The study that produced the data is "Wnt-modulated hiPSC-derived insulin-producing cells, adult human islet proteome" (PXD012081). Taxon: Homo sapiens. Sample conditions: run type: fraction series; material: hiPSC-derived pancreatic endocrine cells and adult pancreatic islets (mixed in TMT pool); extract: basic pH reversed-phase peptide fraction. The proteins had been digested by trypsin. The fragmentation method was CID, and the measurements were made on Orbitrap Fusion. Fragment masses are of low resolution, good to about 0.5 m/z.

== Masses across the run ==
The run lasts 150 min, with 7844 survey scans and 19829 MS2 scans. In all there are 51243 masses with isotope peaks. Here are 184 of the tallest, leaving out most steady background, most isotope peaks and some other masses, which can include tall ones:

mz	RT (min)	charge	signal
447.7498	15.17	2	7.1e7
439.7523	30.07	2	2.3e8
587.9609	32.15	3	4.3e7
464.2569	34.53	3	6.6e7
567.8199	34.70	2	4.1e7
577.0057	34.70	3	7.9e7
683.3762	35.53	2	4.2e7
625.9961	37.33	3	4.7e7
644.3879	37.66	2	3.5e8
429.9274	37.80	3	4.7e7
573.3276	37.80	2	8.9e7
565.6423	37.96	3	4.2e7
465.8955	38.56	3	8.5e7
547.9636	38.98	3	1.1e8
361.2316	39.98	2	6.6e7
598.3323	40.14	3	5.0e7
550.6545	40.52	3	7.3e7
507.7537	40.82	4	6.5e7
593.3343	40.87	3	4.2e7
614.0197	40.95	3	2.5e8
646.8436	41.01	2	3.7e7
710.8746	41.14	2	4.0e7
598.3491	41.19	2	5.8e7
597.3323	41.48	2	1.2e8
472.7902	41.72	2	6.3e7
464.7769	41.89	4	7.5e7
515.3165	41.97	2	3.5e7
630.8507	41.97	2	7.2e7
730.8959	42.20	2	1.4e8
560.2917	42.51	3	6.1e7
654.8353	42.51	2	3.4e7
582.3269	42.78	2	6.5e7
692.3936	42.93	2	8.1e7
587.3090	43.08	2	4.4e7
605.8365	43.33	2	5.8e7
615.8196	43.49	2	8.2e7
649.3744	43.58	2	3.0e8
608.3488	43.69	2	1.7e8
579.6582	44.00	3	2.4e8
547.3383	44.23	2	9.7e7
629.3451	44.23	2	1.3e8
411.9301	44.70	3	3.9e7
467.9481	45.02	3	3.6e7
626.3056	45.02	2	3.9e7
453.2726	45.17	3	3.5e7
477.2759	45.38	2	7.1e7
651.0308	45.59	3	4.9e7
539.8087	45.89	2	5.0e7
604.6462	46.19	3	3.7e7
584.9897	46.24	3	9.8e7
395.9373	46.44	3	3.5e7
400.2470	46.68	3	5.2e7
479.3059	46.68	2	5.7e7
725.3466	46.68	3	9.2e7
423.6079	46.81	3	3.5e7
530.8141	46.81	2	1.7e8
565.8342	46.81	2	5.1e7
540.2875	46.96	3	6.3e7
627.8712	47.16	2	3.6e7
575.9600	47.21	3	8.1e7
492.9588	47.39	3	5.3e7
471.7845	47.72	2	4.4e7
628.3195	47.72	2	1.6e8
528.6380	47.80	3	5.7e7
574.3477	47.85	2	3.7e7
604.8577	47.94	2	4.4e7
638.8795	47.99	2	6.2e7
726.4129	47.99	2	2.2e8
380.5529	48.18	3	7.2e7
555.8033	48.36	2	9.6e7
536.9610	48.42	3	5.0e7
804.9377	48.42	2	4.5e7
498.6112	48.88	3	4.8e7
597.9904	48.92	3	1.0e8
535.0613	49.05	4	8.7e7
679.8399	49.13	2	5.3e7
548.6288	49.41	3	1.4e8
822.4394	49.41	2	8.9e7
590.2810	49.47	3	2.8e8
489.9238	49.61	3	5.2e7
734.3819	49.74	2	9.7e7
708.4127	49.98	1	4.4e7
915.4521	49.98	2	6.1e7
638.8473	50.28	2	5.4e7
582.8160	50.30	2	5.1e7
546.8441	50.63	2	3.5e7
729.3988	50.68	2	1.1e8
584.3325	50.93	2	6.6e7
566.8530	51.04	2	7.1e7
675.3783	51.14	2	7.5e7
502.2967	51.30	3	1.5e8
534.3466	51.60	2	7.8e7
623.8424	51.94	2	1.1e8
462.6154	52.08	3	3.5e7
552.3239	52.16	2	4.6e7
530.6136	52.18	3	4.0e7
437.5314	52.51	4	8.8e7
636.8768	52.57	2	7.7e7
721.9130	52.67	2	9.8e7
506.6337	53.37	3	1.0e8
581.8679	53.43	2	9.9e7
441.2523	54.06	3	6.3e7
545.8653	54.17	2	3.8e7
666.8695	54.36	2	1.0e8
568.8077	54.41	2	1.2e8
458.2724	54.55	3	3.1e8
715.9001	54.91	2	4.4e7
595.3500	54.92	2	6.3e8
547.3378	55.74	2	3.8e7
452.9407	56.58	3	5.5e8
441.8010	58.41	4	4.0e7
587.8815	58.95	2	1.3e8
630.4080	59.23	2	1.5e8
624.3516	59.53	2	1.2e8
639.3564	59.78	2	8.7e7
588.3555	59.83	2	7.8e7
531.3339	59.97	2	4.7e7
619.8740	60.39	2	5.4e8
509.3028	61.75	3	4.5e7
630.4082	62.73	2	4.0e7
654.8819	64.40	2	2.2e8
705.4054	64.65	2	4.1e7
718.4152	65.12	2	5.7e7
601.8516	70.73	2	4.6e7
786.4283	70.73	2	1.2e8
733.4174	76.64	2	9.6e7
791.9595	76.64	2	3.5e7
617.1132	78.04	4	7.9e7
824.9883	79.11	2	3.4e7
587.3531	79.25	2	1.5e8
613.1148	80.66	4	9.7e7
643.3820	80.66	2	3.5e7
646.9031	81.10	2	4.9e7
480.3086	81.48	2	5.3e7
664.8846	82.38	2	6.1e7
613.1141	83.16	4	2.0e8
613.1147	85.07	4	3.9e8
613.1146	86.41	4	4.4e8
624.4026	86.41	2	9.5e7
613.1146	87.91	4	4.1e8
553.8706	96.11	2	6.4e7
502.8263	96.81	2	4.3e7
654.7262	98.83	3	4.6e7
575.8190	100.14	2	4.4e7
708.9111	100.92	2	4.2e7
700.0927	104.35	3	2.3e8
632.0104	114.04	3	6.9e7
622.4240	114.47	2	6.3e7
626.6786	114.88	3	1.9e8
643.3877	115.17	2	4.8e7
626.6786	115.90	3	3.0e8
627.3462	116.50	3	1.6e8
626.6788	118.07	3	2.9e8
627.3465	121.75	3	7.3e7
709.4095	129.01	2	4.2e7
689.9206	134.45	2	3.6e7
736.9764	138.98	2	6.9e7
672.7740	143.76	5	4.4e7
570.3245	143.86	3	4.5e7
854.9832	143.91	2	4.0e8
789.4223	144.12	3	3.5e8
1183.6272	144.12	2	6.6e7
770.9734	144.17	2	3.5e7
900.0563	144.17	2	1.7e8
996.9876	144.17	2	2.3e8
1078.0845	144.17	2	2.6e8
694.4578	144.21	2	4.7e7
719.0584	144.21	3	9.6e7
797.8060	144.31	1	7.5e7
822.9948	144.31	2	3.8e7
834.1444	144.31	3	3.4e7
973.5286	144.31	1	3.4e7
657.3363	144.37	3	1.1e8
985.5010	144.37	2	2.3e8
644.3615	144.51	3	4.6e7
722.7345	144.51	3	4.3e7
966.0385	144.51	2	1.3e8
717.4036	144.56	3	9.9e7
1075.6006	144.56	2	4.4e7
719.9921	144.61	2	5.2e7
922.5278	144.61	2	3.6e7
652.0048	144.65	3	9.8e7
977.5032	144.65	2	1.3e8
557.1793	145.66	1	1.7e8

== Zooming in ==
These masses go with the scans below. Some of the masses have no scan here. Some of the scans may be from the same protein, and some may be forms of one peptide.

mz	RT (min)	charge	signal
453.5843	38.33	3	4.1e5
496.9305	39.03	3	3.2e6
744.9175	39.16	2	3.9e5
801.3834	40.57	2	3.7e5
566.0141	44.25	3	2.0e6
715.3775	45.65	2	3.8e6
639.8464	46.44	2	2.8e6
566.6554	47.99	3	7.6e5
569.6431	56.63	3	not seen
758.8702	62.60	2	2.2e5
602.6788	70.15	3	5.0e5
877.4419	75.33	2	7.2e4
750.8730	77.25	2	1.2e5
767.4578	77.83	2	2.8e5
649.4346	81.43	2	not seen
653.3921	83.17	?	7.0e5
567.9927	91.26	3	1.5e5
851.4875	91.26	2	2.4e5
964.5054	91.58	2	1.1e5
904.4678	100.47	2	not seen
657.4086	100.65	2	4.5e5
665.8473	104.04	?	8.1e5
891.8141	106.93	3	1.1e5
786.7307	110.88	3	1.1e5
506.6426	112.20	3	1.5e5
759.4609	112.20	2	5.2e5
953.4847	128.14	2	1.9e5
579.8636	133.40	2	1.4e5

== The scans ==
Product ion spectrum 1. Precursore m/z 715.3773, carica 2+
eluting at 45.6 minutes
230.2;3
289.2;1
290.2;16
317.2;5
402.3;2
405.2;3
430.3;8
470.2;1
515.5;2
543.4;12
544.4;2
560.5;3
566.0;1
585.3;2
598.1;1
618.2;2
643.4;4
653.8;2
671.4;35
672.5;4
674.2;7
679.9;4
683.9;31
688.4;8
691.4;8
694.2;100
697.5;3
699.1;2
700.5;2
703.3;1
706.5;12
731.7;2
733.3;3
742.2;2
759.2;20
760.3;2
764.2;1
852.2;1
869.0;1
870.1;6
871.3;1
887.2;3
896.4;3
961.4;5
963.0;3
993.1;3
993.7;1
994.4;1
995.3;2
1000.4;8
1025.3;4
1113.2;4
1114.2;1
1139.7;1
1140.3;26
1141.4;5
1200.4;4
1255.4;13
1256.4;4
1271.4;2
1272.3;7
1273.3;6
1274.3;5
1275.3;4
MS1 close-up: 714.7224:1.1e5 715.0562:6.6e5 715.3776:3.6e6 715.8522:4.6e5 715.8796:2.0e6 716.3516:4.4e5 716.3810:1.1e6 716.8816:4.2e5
Interpreted peaks:
671.4 → b4
1140.3 → b8
759.2 → y6
290.2 → y2
1255.4 → b9
706.5 → precursor-H2O++
543.4 → b3
430.3 → b2
1000.4 → y8
1141.4 → b8 isotope
317.2 → b1
672.5 → b4 isotope
1256.4 → b9 isotope
643.4 → a4
405.2 → y3
896.4 → b6
544.4 → b3 isotope
760.3 → y6 isotope
402.3 → a2
742.2 → y6-NH3
ID: [TMT6plex]-SLLQPQEDDR
Posterior probability: 0.99
Other possibilities: nothing close

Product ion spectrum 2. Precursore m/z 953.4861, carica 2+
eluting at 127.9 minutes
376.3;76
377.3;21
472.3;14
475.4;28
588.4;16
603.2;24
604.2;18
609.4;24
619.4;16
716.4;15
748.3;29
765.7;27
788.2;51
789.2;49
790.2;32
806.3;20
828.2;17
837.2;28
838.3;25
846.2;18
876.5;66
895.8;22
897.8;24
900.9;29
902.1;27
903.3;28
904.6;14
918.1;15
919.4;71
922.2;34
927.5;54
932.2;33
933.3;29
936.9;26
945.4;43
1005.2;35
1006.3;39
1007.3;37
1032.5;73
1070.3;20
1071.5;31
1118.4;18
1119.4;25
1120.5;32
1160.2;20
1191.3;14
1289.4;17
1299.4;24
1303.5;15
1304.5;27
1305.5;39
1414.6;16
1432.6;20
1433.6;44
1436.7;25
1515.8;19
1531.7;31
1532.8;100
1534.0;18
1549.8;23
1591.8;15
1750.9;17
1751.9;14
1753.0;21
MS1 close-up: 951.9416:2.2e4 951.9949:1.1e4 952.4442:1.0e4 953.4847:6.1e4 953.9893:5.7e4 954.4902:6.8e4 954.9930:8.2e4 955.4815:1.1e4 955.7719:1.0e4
Interpreted peaks:
376.3 → y1
788.2 → b7
945.4 → precursor-NH3++
1005.2 → y6
475.4 → y2
603.2 → b5
377.3 → y1 isotope
1118.4 → y7
1414.6 → b12-NH3
588.4 → y3
716.4 → y4
1303.5 → y9
ID: [Acetyl]-AM[Oxidation]DQVNALC[Carbamidomethyl]EQLVK[TMT6plex]
Posterior probability: 0.98
Other possibilities: nothing close

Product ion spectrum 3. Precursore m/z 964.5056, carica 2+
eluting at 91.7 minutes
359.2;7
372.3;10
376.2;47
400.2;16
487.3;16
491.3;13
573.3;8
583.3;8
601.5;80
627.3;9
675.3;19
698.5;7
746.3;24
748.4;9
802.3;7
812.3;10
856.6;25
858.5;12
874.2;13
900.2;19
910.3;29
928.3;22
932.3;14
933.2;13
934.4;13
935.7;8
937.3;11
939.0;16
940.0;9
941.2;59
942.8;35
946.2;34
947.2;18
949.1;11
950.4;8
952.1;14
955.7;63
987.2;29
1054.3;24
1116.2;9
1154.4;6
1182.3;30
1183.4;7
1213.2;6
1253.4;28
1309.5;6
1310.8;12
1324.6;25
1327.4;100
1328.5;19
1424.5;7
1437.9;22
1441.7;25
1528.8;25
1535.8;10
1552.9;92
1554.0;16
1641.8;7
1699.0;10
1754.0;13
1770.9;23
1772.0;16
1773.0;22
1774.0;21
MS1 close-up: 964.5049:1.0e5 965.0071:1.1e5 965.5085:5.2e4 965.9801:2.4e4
Interpreted peaks:
1327.4 → y12
1552.9 → b13
601.5 → b4
955.7 → precursor-H2O++
941.2 → b7
376.2 → y3
1182.3 → b9
987.2 → y9
1253.4 → b10
1528.8 → y14
1324.6 → b11
1441.7 → y13
1054.3 → b8
746.3 → y7
1437.9 → b12
675.3 → y6
1328.5 → y12 isotope
400.2 → b2
487.3 → b3
1554.0 → b13 isotope
874.2 → y8
1754.0 → b15
491.3 → y4
372.3 → a2
812.3 → b6
1535.8 → b13-NH3
1116.2 → y10
573.3 → a4
583.3 → b4-H2O
1641.8 → y15
698.5 → b5
1424.5 → y13-NH3
359.2 → y3-NH3
1183.4 → b9 isotope
1309.5 → y12-H2O
ID: [TMT6plex]-GLSNPNELQAAIDSNR
Posterior probability: 0.99
Other possibilities: nothing close

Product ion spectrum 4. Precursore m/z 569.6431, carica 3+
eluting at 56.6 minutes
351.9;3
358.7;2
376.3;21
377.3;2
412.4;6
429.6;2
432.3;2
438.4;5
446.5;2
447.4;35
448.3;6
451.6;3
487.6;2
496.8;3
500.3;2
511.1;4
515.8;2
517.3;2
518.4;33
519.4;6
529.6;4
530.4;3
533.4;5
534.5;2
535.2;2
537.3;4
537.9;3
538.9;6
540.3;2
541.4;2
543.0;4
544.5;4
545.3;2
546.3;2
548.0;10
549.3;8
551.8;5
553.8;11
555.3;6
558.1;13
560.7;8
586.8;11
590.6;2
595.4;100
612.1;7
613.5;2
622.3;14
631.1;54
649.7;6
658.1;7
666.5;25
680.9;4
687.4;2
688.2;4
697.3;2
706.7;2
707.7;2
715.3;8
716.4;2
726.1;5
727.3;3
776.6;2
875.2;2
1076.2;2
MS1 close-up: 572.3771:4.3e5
Interpreted peaks:
595.4 → b9++
631.1 → b10++
447.4 → y2
518.4 → y3
666.5 → b11++
376.3 → y1
448.3 → y2 isotope
519.4 → y3 isotope
496.8 → y7++
500.3 → y3-H2O
613.5 → y4-H2O
377.3 → y1 isotope
432.3 → b2
ID: [TMT6plex]-DSPSVC[Carbamidomethyl]SNLAAK[TMT6plex]
Posterior probability: 0.99
Other possibilities: nothing close

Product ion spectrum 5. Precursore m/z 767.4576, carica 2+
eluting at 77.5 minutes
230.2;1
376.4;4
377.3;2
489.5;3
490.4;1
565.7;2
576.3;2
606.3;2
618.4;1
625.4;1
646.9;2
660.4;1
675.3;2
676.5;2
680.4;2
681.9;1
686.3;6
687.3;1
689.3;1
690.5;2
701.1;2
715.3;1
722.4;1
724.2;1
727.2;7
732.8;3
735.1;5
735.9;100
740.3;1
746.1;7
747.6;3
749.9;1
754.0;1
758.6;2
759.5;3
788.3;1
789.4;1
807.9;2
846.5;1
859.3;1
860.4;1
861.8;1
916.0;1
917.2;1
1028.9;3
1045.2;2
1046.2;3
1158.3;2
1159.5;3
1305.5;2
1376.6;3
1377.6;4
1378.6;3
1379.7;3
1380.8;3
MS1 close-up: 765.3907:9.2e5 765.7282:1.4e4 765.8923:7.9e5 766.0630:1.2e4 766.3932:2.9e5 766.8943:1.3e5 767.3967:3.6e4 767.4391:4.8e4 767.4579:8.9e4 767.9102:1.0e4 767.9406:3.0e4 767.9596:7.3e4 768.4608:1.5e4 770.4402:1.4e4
Interpreted peaks:
376.4 → y1
489.5 → y2
377.3 → y1 isotope
490.4 → y2 isotope
ID: [TMT6plex]-M[Oxidation]LAQVQELK[TMT6plex]
Posterior probability: 0.90
Other possibilities: nothing close

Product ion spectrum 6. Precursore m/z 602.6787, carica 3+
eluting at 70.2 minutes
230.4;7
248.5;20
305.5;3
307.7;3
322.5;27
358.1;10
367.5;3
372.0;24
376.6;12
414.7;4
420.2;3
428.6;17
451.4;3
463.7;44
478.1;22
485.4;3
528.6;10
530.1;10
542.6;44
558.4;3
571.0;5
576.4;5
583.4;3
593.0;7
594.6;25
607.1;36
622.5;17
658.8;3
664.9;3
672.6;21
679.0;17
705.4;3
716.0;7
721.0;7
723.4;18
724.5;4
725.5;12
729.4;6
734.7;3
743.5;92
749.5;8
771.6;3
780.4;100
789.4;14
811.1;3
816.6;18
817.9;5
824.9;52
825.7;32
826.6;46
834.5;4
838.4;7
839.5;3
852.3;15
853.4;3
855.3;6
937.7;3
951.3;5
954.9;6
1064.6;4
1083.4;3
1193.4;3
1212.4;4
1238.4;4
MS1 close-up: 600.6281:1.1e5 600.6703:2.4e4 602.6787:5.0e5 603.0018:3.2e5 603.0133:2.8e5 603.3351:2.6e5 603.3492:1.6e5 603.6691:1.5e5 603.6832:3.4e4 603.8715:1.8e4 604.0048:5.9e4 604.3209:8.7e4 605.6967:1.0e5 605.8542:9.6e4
Interpreted peaks:
542.6 → b7++
463.7 → y2
607.1 → b8++
594.6 → y3
372.0 → b4++
478.1 → b6++
672.6 → b9++
723.4 → y4
428.6 → b5++
376.6 → y1
725.5 → b4-NH3
716.0 → b10++
954.9 → b6
576.4 → y3-H2O
724.5 → y4 isotope
485.4 → b2
ID: [TMT6plex]-VRQEIVEEMSK[TMT6plex]
Posterior probability: 0.99
Other possibilities: nothing close

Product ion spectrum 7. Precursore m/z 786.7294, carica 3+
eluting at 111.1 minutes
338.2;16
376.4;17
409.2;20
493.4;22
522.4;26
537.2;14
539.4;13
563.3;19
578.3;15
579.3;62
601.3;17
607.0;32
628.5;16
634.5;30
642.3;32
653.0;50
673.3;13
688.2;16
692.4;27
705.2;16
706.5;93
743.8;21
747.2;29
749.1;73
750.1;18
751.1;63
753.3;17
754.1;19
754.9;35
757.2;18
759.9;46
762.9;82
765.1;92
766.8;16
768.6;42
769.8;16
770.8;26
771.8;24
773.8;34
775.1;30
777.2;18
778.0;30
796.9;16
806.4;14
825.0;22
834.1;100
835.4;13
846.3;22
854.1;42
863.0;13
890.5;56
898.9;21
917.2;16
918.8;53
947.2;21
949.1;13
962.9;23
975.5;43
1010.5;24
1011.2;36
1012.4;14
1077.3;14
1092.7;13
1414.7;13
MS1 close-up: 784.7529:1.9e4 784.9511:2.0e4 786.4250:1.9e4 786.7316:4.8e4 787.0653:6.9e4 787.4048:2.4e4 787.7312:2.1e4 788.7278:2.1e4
Interpreted peaks:
834.1 → y7
706.5 → b11++
762.9 → b12++
642.3 → b10++
607.0 → b9++
747.2 → y6
962.9 → b16++
493.4 → b6++
947.2 → y8
898.9 → b15++
563.3 → y4
578.3 → b8++
806.4 → b13++
863.0 → b14++
1092.7 → b18++
ID: [TMT6plex]-SHLEEC[Carbamidomethyl]LGGAQISLAEVC[Carbamidomethyl]R
Posterior probability: 0.99
Other possibilities: nothing close

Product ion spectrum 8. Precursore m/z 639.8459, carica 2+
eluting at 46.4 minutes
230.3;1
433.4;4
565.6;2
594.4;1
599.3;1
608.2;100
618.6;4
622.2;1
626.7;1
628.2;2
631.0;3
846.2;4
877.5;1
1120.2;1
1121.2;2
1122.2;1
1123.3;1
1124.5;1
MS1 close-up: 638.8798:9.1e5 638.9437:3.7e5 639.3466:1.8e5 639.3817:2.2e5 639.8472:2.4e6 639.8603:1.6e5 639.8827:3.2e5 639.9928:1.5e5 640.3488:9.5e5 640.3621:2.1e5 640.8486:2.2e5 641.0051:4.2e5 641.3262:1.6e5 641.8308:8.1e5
Interpreted peaks:
631.0 → precursor-H2O++
ID: [TMT6plex]-AQMAALAAM[Oxidation]R
Posterior probability: 0.40
Other possibilities: [TMT6plex]-AQM[Oxidation]AALAAMR, probability 0.20
The site of the modification is ambiguous.

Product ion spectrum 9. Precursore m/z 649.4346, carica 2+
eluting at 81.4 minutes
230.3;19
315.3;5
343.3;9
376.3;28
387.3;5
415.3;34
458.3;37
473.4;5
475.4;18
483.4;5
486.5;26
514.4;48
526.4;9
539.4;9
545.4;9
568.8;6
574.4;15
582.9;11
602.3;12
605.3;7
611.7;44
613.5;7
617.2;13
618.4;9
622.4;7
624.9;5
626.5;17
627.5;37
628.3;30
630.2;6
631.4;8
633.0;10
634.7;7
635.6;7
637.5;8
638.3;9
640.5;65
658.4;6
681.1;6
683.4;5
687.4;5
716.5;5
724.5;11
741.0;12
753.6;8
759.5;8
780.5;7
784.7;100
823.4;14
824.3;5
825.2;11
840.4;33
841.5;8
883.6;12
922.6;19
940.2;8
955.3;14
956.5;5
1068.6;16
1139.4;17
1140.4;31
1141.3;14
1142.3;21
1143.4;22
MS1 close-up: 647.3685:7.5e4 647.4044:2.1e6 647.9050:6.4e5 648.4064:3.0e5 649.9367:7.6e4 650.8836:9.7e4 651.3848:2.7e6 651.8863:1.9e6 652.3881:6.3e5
Interpreted peaks:
784.7 → y5
640.5 → precursor-H2O++
514.4 → b3
458.3 → y2-NH3
415.3 → b2
376.3 → y1
486.5 → a3
922.6 → b7
475.4 → y2
574.4 → y3
823.4 → b6
883.6 → y6
724.5 → b5
824.3 → b6 isotope
387.3 → a2
ID: [TMT6plex]-GQVPLVVK[TMT6plex]
Posterior probability: 0.99
Other possibilities: nothing close

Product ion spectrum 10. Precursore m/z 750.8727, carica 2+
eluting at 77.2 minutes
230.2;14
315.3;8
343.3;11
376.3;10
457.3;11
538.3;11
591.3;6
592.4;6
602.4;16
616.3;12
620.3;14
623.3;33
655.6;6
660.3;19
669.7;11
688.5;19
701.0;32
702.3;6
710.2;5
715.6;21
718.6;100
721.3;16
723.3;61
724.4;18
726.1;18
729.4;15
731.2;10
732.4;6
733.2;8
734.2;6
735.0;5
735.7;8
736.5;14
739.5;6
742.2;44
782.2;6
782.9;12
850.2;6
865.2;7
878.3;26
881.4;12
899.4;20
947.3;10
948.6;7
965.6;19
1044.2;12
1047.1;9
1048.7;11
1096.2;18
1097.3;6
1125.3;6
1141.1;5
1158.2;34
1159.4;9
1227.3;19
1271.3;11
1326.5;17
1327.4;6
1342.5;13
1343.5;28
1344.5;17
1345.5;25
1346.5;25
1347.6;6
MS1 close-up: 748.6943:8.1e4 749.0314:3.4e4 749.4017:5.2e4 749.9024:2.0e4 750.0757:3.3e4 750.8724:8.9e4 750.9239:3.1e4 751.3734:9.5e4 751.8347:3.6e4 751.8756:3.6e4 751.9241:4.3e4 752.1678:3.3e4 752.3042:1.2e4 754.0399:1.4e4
Interpreted peaks:
742.2 → precursor-H2O++
1158.2 → y9
623.3 → y5
878.3 → b5
1227.3 → b8
965.6 → b6
1096.2 → b7
1326.5 → b9
721.3 → a4
620.3 → b3
881.4 → y7
1044.2 → y8
343.3 → b1
457.3 → b2
947.3 → b6-H2O
731.2 → b4-H2O
315.3 → a1
1327.4 → b9 isotope
1097.3 → b7 isotope
850.2 → a5
ID: [TMT6plex]-INYEESMMVR
Posterior probability: 0.99
Other possibilities: nothing close

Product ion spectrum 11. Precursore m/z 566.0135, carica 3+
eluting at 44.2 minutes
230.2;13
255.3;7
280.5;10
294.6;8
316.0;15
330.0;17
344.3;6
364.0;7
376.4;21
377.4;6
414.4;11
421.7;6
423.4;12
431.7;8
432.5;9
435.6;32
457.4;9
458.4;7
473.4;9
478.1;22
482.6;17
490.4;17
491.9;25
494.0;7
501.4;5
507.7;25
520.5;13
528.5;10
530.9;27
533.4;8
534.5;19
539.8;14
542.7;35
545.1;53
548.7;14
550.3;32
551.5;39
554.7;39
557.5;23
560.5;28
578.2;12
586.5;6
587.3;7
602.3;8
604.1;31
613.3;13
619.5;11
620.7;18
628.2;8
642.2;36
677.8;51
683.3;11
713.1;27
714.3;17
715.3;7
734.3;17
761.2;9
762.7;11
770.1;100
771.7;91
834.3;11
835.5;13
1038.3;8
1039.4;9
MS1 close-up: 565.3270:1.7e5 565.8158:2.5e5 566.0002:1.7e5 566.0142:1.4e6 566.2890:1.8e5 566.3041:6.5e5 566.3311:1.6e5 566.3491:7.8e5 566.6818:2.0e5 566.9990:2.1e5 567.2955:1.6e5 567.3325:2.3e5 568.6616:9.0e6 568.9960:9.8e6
Interpreted peaks:
677.8 → b9++
642.2 → b8++
542.7 → b6++
435.6 → b4++
713.1 → b10++
491.9 → b5++
330.0 → b2++
613.3 → y6
578.2 → b7++
414.4 → y4 or y8++
533.4 → b6-H2O++
587.3 → b1
255.3 → y2-NH3
ID: [TMT6plex]-K[TMT6plex]APNLTAQAAPR
Posterior probability: 0.99
Other possibilities: nothing close

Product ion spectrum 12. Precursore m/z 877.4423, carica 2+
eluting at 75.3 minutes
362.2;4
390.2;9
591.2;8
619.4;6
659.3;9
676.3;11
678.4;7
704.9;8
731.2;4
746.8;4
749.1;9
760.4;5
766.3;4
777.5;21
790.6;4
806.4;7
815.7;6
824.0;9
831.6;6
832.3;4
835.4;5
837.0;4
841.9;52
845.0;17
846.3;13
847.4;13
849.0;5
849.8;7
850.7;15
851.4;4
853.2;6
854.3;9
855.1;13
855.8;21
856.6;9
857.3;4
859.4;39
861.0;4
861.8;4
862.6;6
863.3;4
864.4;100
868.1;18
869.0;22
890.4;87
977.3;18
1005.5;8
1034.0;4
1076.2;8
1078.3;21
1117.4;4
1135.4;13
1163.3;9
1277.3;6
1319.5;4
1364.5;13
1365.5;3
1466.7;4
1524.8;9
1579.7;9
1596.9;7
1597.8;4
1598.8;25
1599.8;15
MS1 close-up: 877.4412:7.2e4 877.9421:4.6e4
Interpreted peaks:
864.4 → b6
890.4 → y8
1078.3 → b8
777.5 → y7
977.3 → b7
1364.5 → y13
847.4 → b6-NH3
1135.4 → b9
846.3 → b6-H2O
676.3 → y6
659.3 → y6-NH3
1579.7 → b13
390.2 → b1
749.1 → b5
1163.3 → y11
1005.5 → y9
591.2 → b3
678.4 → b4
619.4 → y5
760.4 → y7-NH3
362.2 → a1
1466.7 → b12
731.2 → b5-H2O
1117.4 → b9-H2O
1319.5 → b11
1365.5 → y13 isotope
ID: [TMT6plex]-C[Carbamidomethyl]SNSADITGPSFIR
Posterior probability: 0.99
Other possibilities: nothing close

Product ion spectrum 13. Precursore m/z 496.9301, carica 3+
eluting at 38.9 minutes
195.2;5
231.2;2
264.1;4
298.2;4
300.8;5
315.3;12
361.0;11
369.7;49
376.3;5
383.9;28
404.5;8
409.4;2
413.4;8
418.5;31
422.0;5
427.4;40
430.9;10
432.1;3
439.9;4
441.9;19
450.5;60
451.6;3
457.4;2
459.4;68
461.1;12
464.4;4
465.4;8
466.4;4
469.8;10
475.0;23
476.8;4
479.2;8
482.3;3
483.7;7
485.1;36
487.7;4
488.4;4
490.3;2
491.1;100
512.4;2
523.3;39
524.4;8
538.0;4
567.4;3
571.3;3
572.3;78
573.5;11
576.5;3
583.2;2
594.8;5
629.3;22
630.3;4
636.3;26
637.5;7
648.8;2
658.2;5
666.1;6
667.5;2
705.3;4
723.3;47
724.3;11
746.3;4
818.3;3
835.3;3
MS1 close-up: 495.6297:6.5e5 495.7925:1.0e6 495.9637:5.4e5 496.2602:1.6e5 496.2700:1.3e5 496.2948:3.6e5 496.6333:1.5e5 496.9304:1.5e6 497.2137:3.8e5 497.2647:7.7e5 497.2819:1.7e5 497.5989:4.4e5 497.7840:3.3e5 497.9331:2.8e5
Interpreted peaks:
491.1 → precursor-H2O+++
572.3 → b3
459.4 → y8++
723.3 → y6
427.4 → b6++
523.3 → y4
383.9 → b5++
636.3 → y5
475.0 → b7-H2O++ or b7-NH3++
629.3 → b4
315.3 → b4++
724.3 → y6 isotope
430.9 → y7++
524.4 → y4 isotope
637.5 → y5 isotope
483.7 → b7++
630.3 → b4 isotope
ID: [TMT6plex]-NLN[Deamidated]GHSIGQYR
Posterior probability: 0.98
Other possibilities: nothing close

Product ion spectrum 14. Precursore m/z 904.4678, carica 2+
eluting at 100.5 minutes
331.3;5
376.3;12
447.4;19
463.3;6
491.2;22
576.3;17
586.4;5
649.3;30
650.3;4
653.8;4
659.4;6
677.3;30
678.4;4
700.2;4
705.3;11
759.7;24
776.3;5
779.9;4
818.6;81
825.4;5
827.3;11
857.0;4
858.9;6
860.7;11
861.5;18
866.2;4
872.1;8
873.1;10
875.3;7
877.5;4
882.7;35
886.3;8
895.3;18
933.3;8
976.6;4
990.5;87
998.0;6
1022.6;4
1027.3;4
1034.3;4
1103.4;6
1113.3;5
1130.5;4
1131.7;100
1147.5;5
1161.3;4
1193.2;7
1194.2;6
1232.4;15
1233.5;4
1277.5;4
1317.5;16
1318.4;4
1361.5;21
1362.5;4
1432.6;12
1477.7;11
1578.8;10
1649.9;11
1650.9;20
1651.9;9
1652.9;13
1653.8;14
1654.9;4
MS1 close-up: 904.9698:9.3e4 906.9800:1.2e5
Interpreted peaks:
1131.7 → y8
990.5 → b6
818.6 → y5
649.3 → a3
677.3 → b3
491.2 → b2
1361.5 → b9
447.4 → y2
895.3 → precursor-H2O++
576.3 → y3
1317.5 → y9
1232.4 → b8
1432.6 → b10
376.3 → y1
1477.7 → y10
705.3 → y4
933.3 → y6
875.3 → b5
1103.4 → b7
463.3 → a2
331.3 → b1
1318.4 → y9 isotope
1362.5 → b9 isotope
678.4 → b3 isotope
1233.5 → b8 isotope
ID: [TMT6plex]-TC[Carbamidomethyl]WPTDLEEAK[TMT6plex]
Posterior probability: 0.99
Other possibilities: nothing close

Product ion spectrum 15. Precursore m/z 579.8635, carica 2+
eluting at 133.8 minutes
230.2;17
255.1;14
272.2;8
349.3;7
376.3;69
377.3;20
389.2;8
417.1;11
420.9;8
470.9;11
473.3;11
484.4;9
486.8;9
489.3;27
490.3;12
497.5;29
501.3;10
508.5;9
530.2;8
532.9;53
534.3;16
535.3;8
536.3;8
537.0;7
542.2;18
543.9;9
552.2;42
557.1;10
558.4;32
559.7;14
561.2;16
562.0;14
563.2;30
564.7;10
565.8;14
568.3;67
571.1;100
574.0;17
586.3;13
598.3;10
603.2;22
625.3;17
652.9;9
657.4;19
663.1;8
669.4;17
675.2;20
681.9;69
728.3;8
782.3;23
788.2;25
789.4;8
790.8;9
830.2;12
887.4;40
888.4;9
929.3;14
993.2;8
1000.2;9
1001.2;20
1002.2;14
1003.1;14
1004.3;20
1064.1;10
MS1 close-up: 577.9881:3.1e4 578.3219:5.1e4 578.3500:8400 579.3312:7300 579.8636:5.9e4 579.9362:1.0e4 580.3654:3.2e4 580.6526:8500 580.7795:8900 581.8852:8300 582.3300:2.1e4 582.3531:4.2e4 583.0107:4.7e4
Interpreted peaks:
571.1 → precursor-H2O++
887.4 → b6
788.2 → b5
782.3 → y7
675.2 → b4
669.4 → y6
561.2 → b3
598.3 → y5
888.4 → b6 isotope
789.4 → b5 isotope
272.2 → y2
349.3 → a1
ID: [TMT6plex]-FLANLVPR
Posterior probability: 0.99
Other possibilities: nothing close

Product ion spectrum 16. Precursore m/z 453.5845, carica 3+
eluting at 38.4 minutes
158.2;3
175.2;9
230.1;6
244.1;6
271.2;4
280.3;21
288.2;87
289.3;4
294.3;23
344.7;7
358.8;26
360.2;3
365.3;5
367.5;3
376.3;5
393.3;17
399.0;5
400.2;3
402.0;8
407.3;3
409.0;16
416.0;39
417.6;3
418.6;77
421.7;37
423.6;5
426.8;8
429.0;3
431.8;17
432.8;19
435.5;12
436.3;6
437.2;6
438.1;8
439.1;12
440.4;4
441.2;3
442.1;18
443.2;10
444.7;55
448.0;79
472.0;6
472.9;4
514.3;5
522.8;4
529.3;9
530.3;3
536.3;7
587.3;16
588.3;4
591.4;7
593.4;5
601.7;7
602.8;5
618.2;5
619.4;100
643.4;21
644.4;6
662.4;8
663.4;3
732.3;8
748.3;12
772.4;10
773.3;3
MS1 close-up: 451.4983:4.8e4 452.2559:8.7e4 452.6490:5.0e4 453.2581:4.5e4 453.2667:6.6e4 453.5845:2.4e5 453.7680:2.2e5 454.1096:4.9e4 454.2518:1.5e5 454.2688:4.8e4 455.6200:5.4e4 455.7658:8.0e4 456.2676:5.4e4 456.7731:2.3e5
Interpreted peaks:
288.2 → y2
416.0 → b5++
358.8 → b4++
294.3 → b3++
643.4 → y5
393.3 → b1
587.3 → b3
772.4 → y6
529.3 → y4
175.2 → y1
536.3 → b7++
644.4 → y5 isotope
365.3 → a1
588.3 → b3 isotope
773.3 → y6 isotope
530.3 → y4 isotope
ID: [TMT6plex]-YGHENLQLR
Posterior probability: 0.99
Other possibilities: nothing close

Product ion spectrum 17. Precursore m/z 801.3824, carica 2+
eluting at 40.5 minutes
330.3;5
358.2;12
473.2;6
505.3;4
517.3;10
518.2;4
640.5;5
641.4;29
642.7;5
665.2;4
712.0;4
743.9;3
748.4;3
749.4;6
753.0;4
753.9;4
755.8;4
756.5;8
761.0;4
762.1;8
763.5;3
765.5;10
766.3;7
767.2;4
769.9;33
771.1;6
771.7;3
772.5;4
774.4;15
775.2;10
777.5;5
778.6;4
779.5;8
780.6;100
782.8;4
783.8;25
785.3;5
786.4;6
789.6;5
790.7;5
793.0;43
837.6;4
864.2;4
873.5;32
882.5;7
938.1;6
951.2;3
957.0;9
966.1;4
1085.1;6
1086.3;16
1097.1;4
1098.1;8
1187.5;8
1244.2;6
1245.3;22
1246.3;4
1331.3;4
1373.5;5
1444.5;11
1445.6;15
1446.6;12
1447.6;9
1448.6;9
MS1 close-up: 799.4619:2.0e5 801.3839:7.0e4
Interpreted peaks:
774.4 → y7
358.2 → b1
517.3 → y5
756.5 → y7-H2O
330.3 → a1
665.2 → b3
505.3 → b2
518.2 → y5 isotope
ID: [TMT6plex]-QFC[Carbamidomethyl]YQETSGPR
Posterior probability: 0.90
Other possibilities: nothing close

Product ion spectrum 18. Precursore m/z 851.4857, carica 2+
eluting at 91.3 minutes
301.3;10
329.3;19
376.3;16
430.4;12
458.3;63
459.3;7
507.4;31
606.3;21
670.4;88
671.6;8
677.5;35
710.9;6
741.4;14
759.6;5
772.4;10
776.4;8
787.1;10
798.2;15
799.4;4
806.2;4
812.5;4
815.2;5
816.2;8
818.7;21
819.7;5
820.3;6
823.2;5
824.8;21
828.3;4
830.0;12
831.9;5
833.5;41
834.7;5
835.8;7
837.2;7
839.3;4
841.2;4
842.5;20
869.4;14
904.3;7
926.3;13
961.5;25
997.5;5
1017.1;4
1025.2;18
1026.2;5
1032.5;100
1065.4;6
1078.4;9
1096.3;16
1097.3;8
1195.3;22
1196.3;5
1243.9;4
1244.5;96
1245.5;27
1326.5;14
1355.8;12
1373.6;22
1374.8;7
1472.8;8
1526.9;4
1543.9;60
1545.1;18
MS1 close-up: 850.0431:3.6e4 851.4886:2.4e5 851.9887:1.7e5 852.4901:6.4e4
Interpreted peaks:
1032.5 → y9
1244.5 → y11
670.4 → b4
458.3 → b2
833.5 → y6
677.5 → y4
507.4 → y2
1245.5 → y11 isotope
961.5 → y8
1373.6 → y12
606.3 → y3
842.5 → precursor-H2O++
329.3 → b1
376.3 → y1
798.2 → b6
1326.5 → b12
869.4 → b7
741.4 → b5
926.3 → b8
430.4 → a2
1355.8 → y12-H2O
301.3 → a1
1078.4 → b10-H2O
776.4 → y5
1374.8 → y12 isotope
459.3 → b2 isotope
997.5 → a9
759.6 → y5-NH3
799.4 → b6 isotope
ID: [TMT6plex]-VEPDAGAGVAVMK[TMT6plex]
Posterior probability: 0.99
Other possibilities: nothing close

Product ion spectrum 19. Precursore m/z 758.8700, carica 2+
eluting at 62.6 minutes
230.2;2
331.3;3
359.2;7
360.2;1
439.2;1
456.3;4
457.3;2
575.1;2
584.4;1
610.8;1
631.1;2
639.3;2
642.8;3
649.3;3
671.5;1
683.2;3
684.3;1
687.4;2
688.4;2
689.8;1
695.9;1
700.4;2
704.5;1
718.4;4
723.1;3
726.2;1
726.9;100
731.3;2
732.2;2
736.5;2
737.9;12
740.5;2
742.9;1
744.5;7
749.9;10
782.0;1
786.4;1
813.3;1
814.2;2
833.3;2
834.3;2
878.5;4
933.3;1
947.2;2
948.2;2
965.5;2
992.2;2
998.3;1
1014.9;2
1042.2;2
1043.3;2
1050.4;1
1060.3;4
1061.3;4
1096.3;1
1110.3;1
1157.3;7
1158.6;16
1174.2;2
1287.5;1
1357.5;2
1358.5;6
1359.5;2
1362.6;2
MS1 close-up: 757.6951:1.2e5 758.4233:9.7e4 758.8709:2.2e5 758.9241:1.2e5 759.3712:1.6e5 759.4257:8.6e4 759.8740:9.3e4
Compared with scan 10, this peptide measures about 15.99 Da heavier. Recurring here: that scan's b5 and b6. Shifted by that mass: scan 10's y5 to 639.3.
Interpreted peaks:
749.9 → precursor-H2O++
878.5 → b5
639.3 → y5
965.5 → b6
731.3 → b4-H2O
ID: [TMT6plex]-INYEESMM[Oxidation]VR
Posterior probability: 0.75
Other possibilities: [TMT6plex]-INYEESM[Oxidation]MVR, probability 0.15
The site of the modification is ambiguous.

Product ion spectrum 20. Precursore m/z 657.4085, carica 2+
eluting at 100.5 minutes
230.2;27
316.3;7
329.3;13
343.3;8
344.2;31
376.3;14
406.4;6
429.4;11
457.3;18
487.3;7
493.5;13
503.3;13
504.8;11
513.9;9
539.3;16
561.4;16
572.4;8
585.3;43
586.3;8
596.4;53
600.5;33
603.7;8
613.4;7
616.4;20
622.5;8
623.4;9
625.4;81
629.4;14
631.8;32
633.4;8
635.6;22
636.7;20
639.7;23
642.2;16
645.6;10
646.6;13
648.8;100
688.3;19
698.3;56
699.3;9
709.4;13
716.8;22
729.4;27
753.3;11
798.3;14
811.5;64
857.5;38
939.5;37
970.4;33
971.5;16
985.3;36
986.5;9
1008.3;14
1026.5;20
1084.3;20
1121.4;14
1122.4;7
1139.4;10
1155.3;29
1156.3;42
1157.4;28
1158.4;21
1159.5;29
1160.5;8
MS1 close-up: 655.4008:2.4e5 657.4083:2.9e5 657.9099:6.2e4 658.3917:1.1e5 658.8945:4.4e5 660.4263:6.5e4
Interpreted peaks:
648.8 → precursor-H2O++
811.5 → b5
698.3 → b4
585.3 → b3
857.5 → y7
939.5 → b6
344.2 → b1
729.4 → y6
1026.5 → b7
616.4 → y5
457.3 → b2
503.3 → y4
429.4 → a2 or y7++
699.3 → b4 isotope
586.3 → b3 isotope
316.3 → a1
ID: [TMT6plex]-NLQLIQSIR
Posterior probability: 0.99
Other possibilities: nothing close

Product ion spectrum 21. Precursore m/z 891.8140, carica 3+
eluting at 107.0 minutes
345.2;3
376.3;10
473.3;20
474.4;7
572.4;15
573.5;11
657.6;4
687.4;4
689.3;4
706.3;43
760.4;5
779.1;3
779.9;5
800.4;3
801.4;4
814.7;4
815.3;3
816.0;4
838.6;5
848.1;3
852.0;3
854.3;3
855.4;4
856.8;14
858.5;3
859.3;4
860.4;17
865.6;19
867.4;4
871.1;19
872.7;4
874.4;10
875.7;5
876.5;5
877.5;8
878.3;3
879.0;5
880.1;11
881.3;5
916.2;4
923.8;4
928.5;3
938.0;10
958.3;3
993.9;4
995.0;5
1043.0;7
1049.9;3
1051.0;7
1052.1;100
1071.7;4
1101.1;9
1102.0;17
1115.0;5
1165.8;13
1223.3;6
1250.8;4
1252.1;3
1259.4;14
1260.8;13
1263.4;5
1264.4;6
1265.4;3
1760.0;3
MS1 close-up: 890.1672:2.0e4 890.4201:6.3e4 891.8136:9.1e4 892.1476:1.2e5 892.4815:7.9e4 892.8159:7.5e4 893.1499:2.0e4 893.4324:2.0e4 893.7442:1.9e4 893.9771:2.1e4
Interpreted peaks:
706.3 → b12++
473.3 → y2
572.4 → y3
376.3 → y1
1101.1 → b20++
474.4 → y2 isotope
760.4 → b6
993.9 → b18++
687.4 → y4
689.3 → b5
928.5 → b17-H2O++
858.5 → b15++
345.2 → b1
800.4 → y5
ID: [TMT6plex]-DTSGVARPPGQDFASGTLDVPK[TMT6plex]
Posterior probability: 0.99
Other possibilities: nothing close

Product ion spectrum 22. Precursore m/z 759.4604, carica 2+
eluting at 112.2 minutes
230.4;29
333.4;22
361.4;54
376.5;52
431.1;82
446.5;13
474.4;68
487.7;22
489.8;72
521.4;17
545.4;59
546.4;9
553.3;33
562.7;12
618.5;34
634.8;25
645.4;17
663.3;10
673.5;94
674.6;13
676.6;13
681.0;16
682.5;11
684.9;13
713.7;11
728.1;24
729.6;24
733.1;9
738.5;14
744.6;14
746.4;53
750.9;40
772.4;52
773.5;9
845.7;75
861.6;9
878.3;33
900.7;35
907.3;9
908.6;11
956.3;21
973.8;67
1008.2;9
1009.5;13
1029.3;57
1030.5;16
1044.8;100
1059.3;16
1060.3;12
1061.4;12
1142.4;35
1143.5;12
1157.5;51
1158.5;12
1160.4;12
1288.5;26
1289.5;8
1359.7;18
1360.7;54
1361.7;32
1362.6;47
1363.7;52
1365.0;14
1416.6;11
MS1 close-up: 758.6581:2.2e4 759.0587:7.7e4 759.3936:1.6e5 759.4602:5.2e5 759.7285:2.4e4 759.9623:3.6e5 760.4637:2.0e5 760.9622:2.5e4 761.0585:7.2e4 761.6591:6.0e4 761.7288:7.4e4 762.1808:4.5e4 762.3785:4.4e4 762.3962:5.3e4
Interpreted peaks:
1044.8 → y7
673.5 → b4
845.7 → y5
489.8 → y2
474.4 → b2
973.8 → y6
545.4 → b3
361.4 → b1
746.4 → y4
772.4 → b5
376.5 → y1
1157.5 → y8
750.9 → precursor-H2O++
900.7 → b6
618.5 → y3
729.6 → y4-NH3
487.7 → y6++
333.4 → a1
744.6 → a5
674.6 → b4 isotope
446.5 → a2
1158.5 → y8 isotope
773.5 → b5 isotope
546.4 → b3 isotope
ID: [TMT6plex]-MLAQVQELK[TMT6plex]
Posterior probability: 0.99
Other possibilities: nothing close

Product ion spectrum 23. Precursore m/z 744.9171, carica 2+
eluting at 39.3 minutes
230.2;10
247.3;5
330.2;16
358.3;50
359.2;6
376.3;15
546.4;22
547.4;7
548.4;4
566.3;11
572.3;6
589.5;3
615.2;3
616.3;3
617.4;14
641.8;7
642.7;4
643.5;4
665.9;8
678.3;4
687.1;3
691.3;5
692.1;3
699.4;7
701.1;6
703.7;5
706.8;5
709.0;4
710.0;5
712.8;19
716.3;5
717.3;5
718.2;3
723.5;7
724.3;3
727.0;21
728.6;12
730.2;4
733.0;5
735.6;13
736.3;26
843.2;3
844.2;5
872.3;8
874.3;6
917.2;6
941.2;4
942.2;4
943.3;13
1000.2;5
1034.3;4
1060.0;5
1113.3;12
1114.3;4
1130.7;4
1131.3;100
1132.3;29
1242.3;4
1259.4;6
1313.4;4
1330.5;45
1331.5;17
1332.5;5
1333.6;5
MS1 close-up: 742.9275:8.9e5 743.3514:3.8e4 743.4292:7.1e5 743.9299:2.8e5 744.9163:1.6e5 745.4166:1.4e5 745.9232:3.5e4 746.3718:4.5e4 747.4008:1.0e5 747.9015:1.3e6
Interpreted peaks:
1131.3 → y8
358.3 → b1 or y1-H2O
1132.3 → y8 isotope
546.4 → y3
330.2 → a1
376.3 → y1
617.4 → y4
735.6 → precursor-H2O++
943.3 → b6
1113.3 → b8
566.3 → y8++
872.3 → b5
547.4 → y3 isotope
874.3 → y6
716.3 → a4
1000.2 → b7
1114.3 → b8 isotope
615.2 → b3
ID: [TMT6plex]-QPC[Carbamidomethyl]EQAGLK[TMT6plex]
Posterior probability: 0.99
Other possibilities: nothing close

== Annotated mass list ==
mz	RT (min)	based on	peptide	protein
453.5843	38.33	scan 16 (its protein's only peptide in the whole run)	[TMT6plex]-YGHENLQLR	ZNF254 (or a close relative) (rests on one peptide)
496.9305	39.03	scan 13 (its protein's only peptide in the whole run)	[TMT6plex]-NLN[Deamidated]GHSIGQYR	METAP2 (rests on one peptide)
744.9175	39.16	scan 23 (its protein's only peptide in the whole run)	[TMT6plex]-QPC[Carbamidomethyl]EQAGLK[TMT6plex]	ENTPD3 (rests on one peptide)
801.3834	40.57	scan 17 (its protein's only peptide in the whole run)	[TMT6plex]-QFC[Carbamidomethyl]YQETSGPR	ZSCAN12 (rests on one peptide)
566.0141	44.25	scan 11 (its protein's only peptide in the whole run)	[TMT6plex]-K[TMT6plex]APNLTAQAAPR	NAA80 (rests on one peptide)
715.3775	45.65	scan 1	[TMT6plex]-SLLQPQEDDR	TRIM71
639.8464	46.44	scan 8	[TMT6plex]-AQMAALAAM[Oxidation]R (only a guess)	ARID3A, if the peptide is right
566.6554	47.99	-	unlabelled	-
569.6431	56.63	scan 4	[TMT6plex]-DSPSVC[Carbamidomethyl]SNLAAK[TMT6plex]	ZC3H7B
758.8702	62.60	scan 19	[TMT6plex]-INYEESMM[Oxidation]VR (site uncertain)	NGDN
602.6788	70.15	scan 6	[TMT6plex]-VRQEIVEEMSK[TMT6plex]	TUT4
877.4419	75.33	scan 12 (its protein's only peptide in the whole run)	[TMT6plex]-C[Carbamidomethyl]SNSADITGPSFIR	ARHGAP29 (rests on one peptide)
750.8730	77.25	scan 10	[TMT6plex]-INYEESMMVR	NGDN
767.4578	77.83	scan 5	[TMT6plex]-M[Oxidation]LAQVQELK[TMT6plex]	TRIM71
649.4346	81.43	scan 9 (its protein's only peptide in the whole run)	[TMT6plex]-GQVPLVVK[TMT6plex]	CAND2 (rests on one peptide)
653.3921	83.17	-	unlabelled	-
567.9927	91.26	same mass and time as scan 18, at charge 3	[TMT6plex]-VEPDAGAGVAVMK[TMT6plex]	ECI1
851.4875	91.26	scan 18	[TMT6plex]-VEPDAGAGVAVMK[TMT6plex]	ECI1
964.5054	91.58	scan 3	[TMT6plex]-GLSNPNELQAAIDSNR	ARID3A
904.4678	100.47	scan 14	[TMT6plex]-TC[Carbamidomethyl]WPTDLEEAK[TMT6plex]	XPO5
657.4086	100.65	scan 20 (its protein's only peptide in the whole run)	[TMT6plex]-NLQLIQSIR	ZNF598 (rests on one peptide)
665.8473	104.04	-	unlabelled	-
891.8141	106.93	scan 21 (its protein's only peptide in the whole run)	[TMT6plex]-DTSGVARPPGQDFASGTLDVPK[TMT6plex]	WDR25 (rests on one peptide)
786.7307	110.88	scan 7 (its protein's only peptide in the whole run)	[TMT6plex]-SHLEEC[Carbamidomethyl]LGGAQISLAEVC[Carbamidomethyl]R	WWC1 (rests on one peptide)
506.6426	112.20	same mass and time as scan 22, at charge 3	[TMT6plex]-MLAQVQELK[TMT6plex]	TRIM71
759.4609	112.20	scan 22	[TMT6plex]-MLAQVQELK[TMT6plex]	TRIM71
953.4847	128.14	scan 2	[Acetyl]-AM[Oxidation]DQVNALC[Carbamidomethyl]EQLVK[TMT6plex]	XPO5
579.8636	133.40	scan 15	[TMT6plex]-FLANLVPR	REM2

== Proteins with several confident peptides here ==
- Scans 1, 5 and 22: 2 peptides of E3 ubiquitin-protein ligase TRIM71 (TRIM71, Q2Q1W2). These scans cover residues 437-445 and 449-458 of its 868 residues.
- Scans 2 and 14: 2 peptides of Exportin-5 (XPO5, Q9HAV4). These scans cover residues 2-15 and 735-745 of its 1204 residues.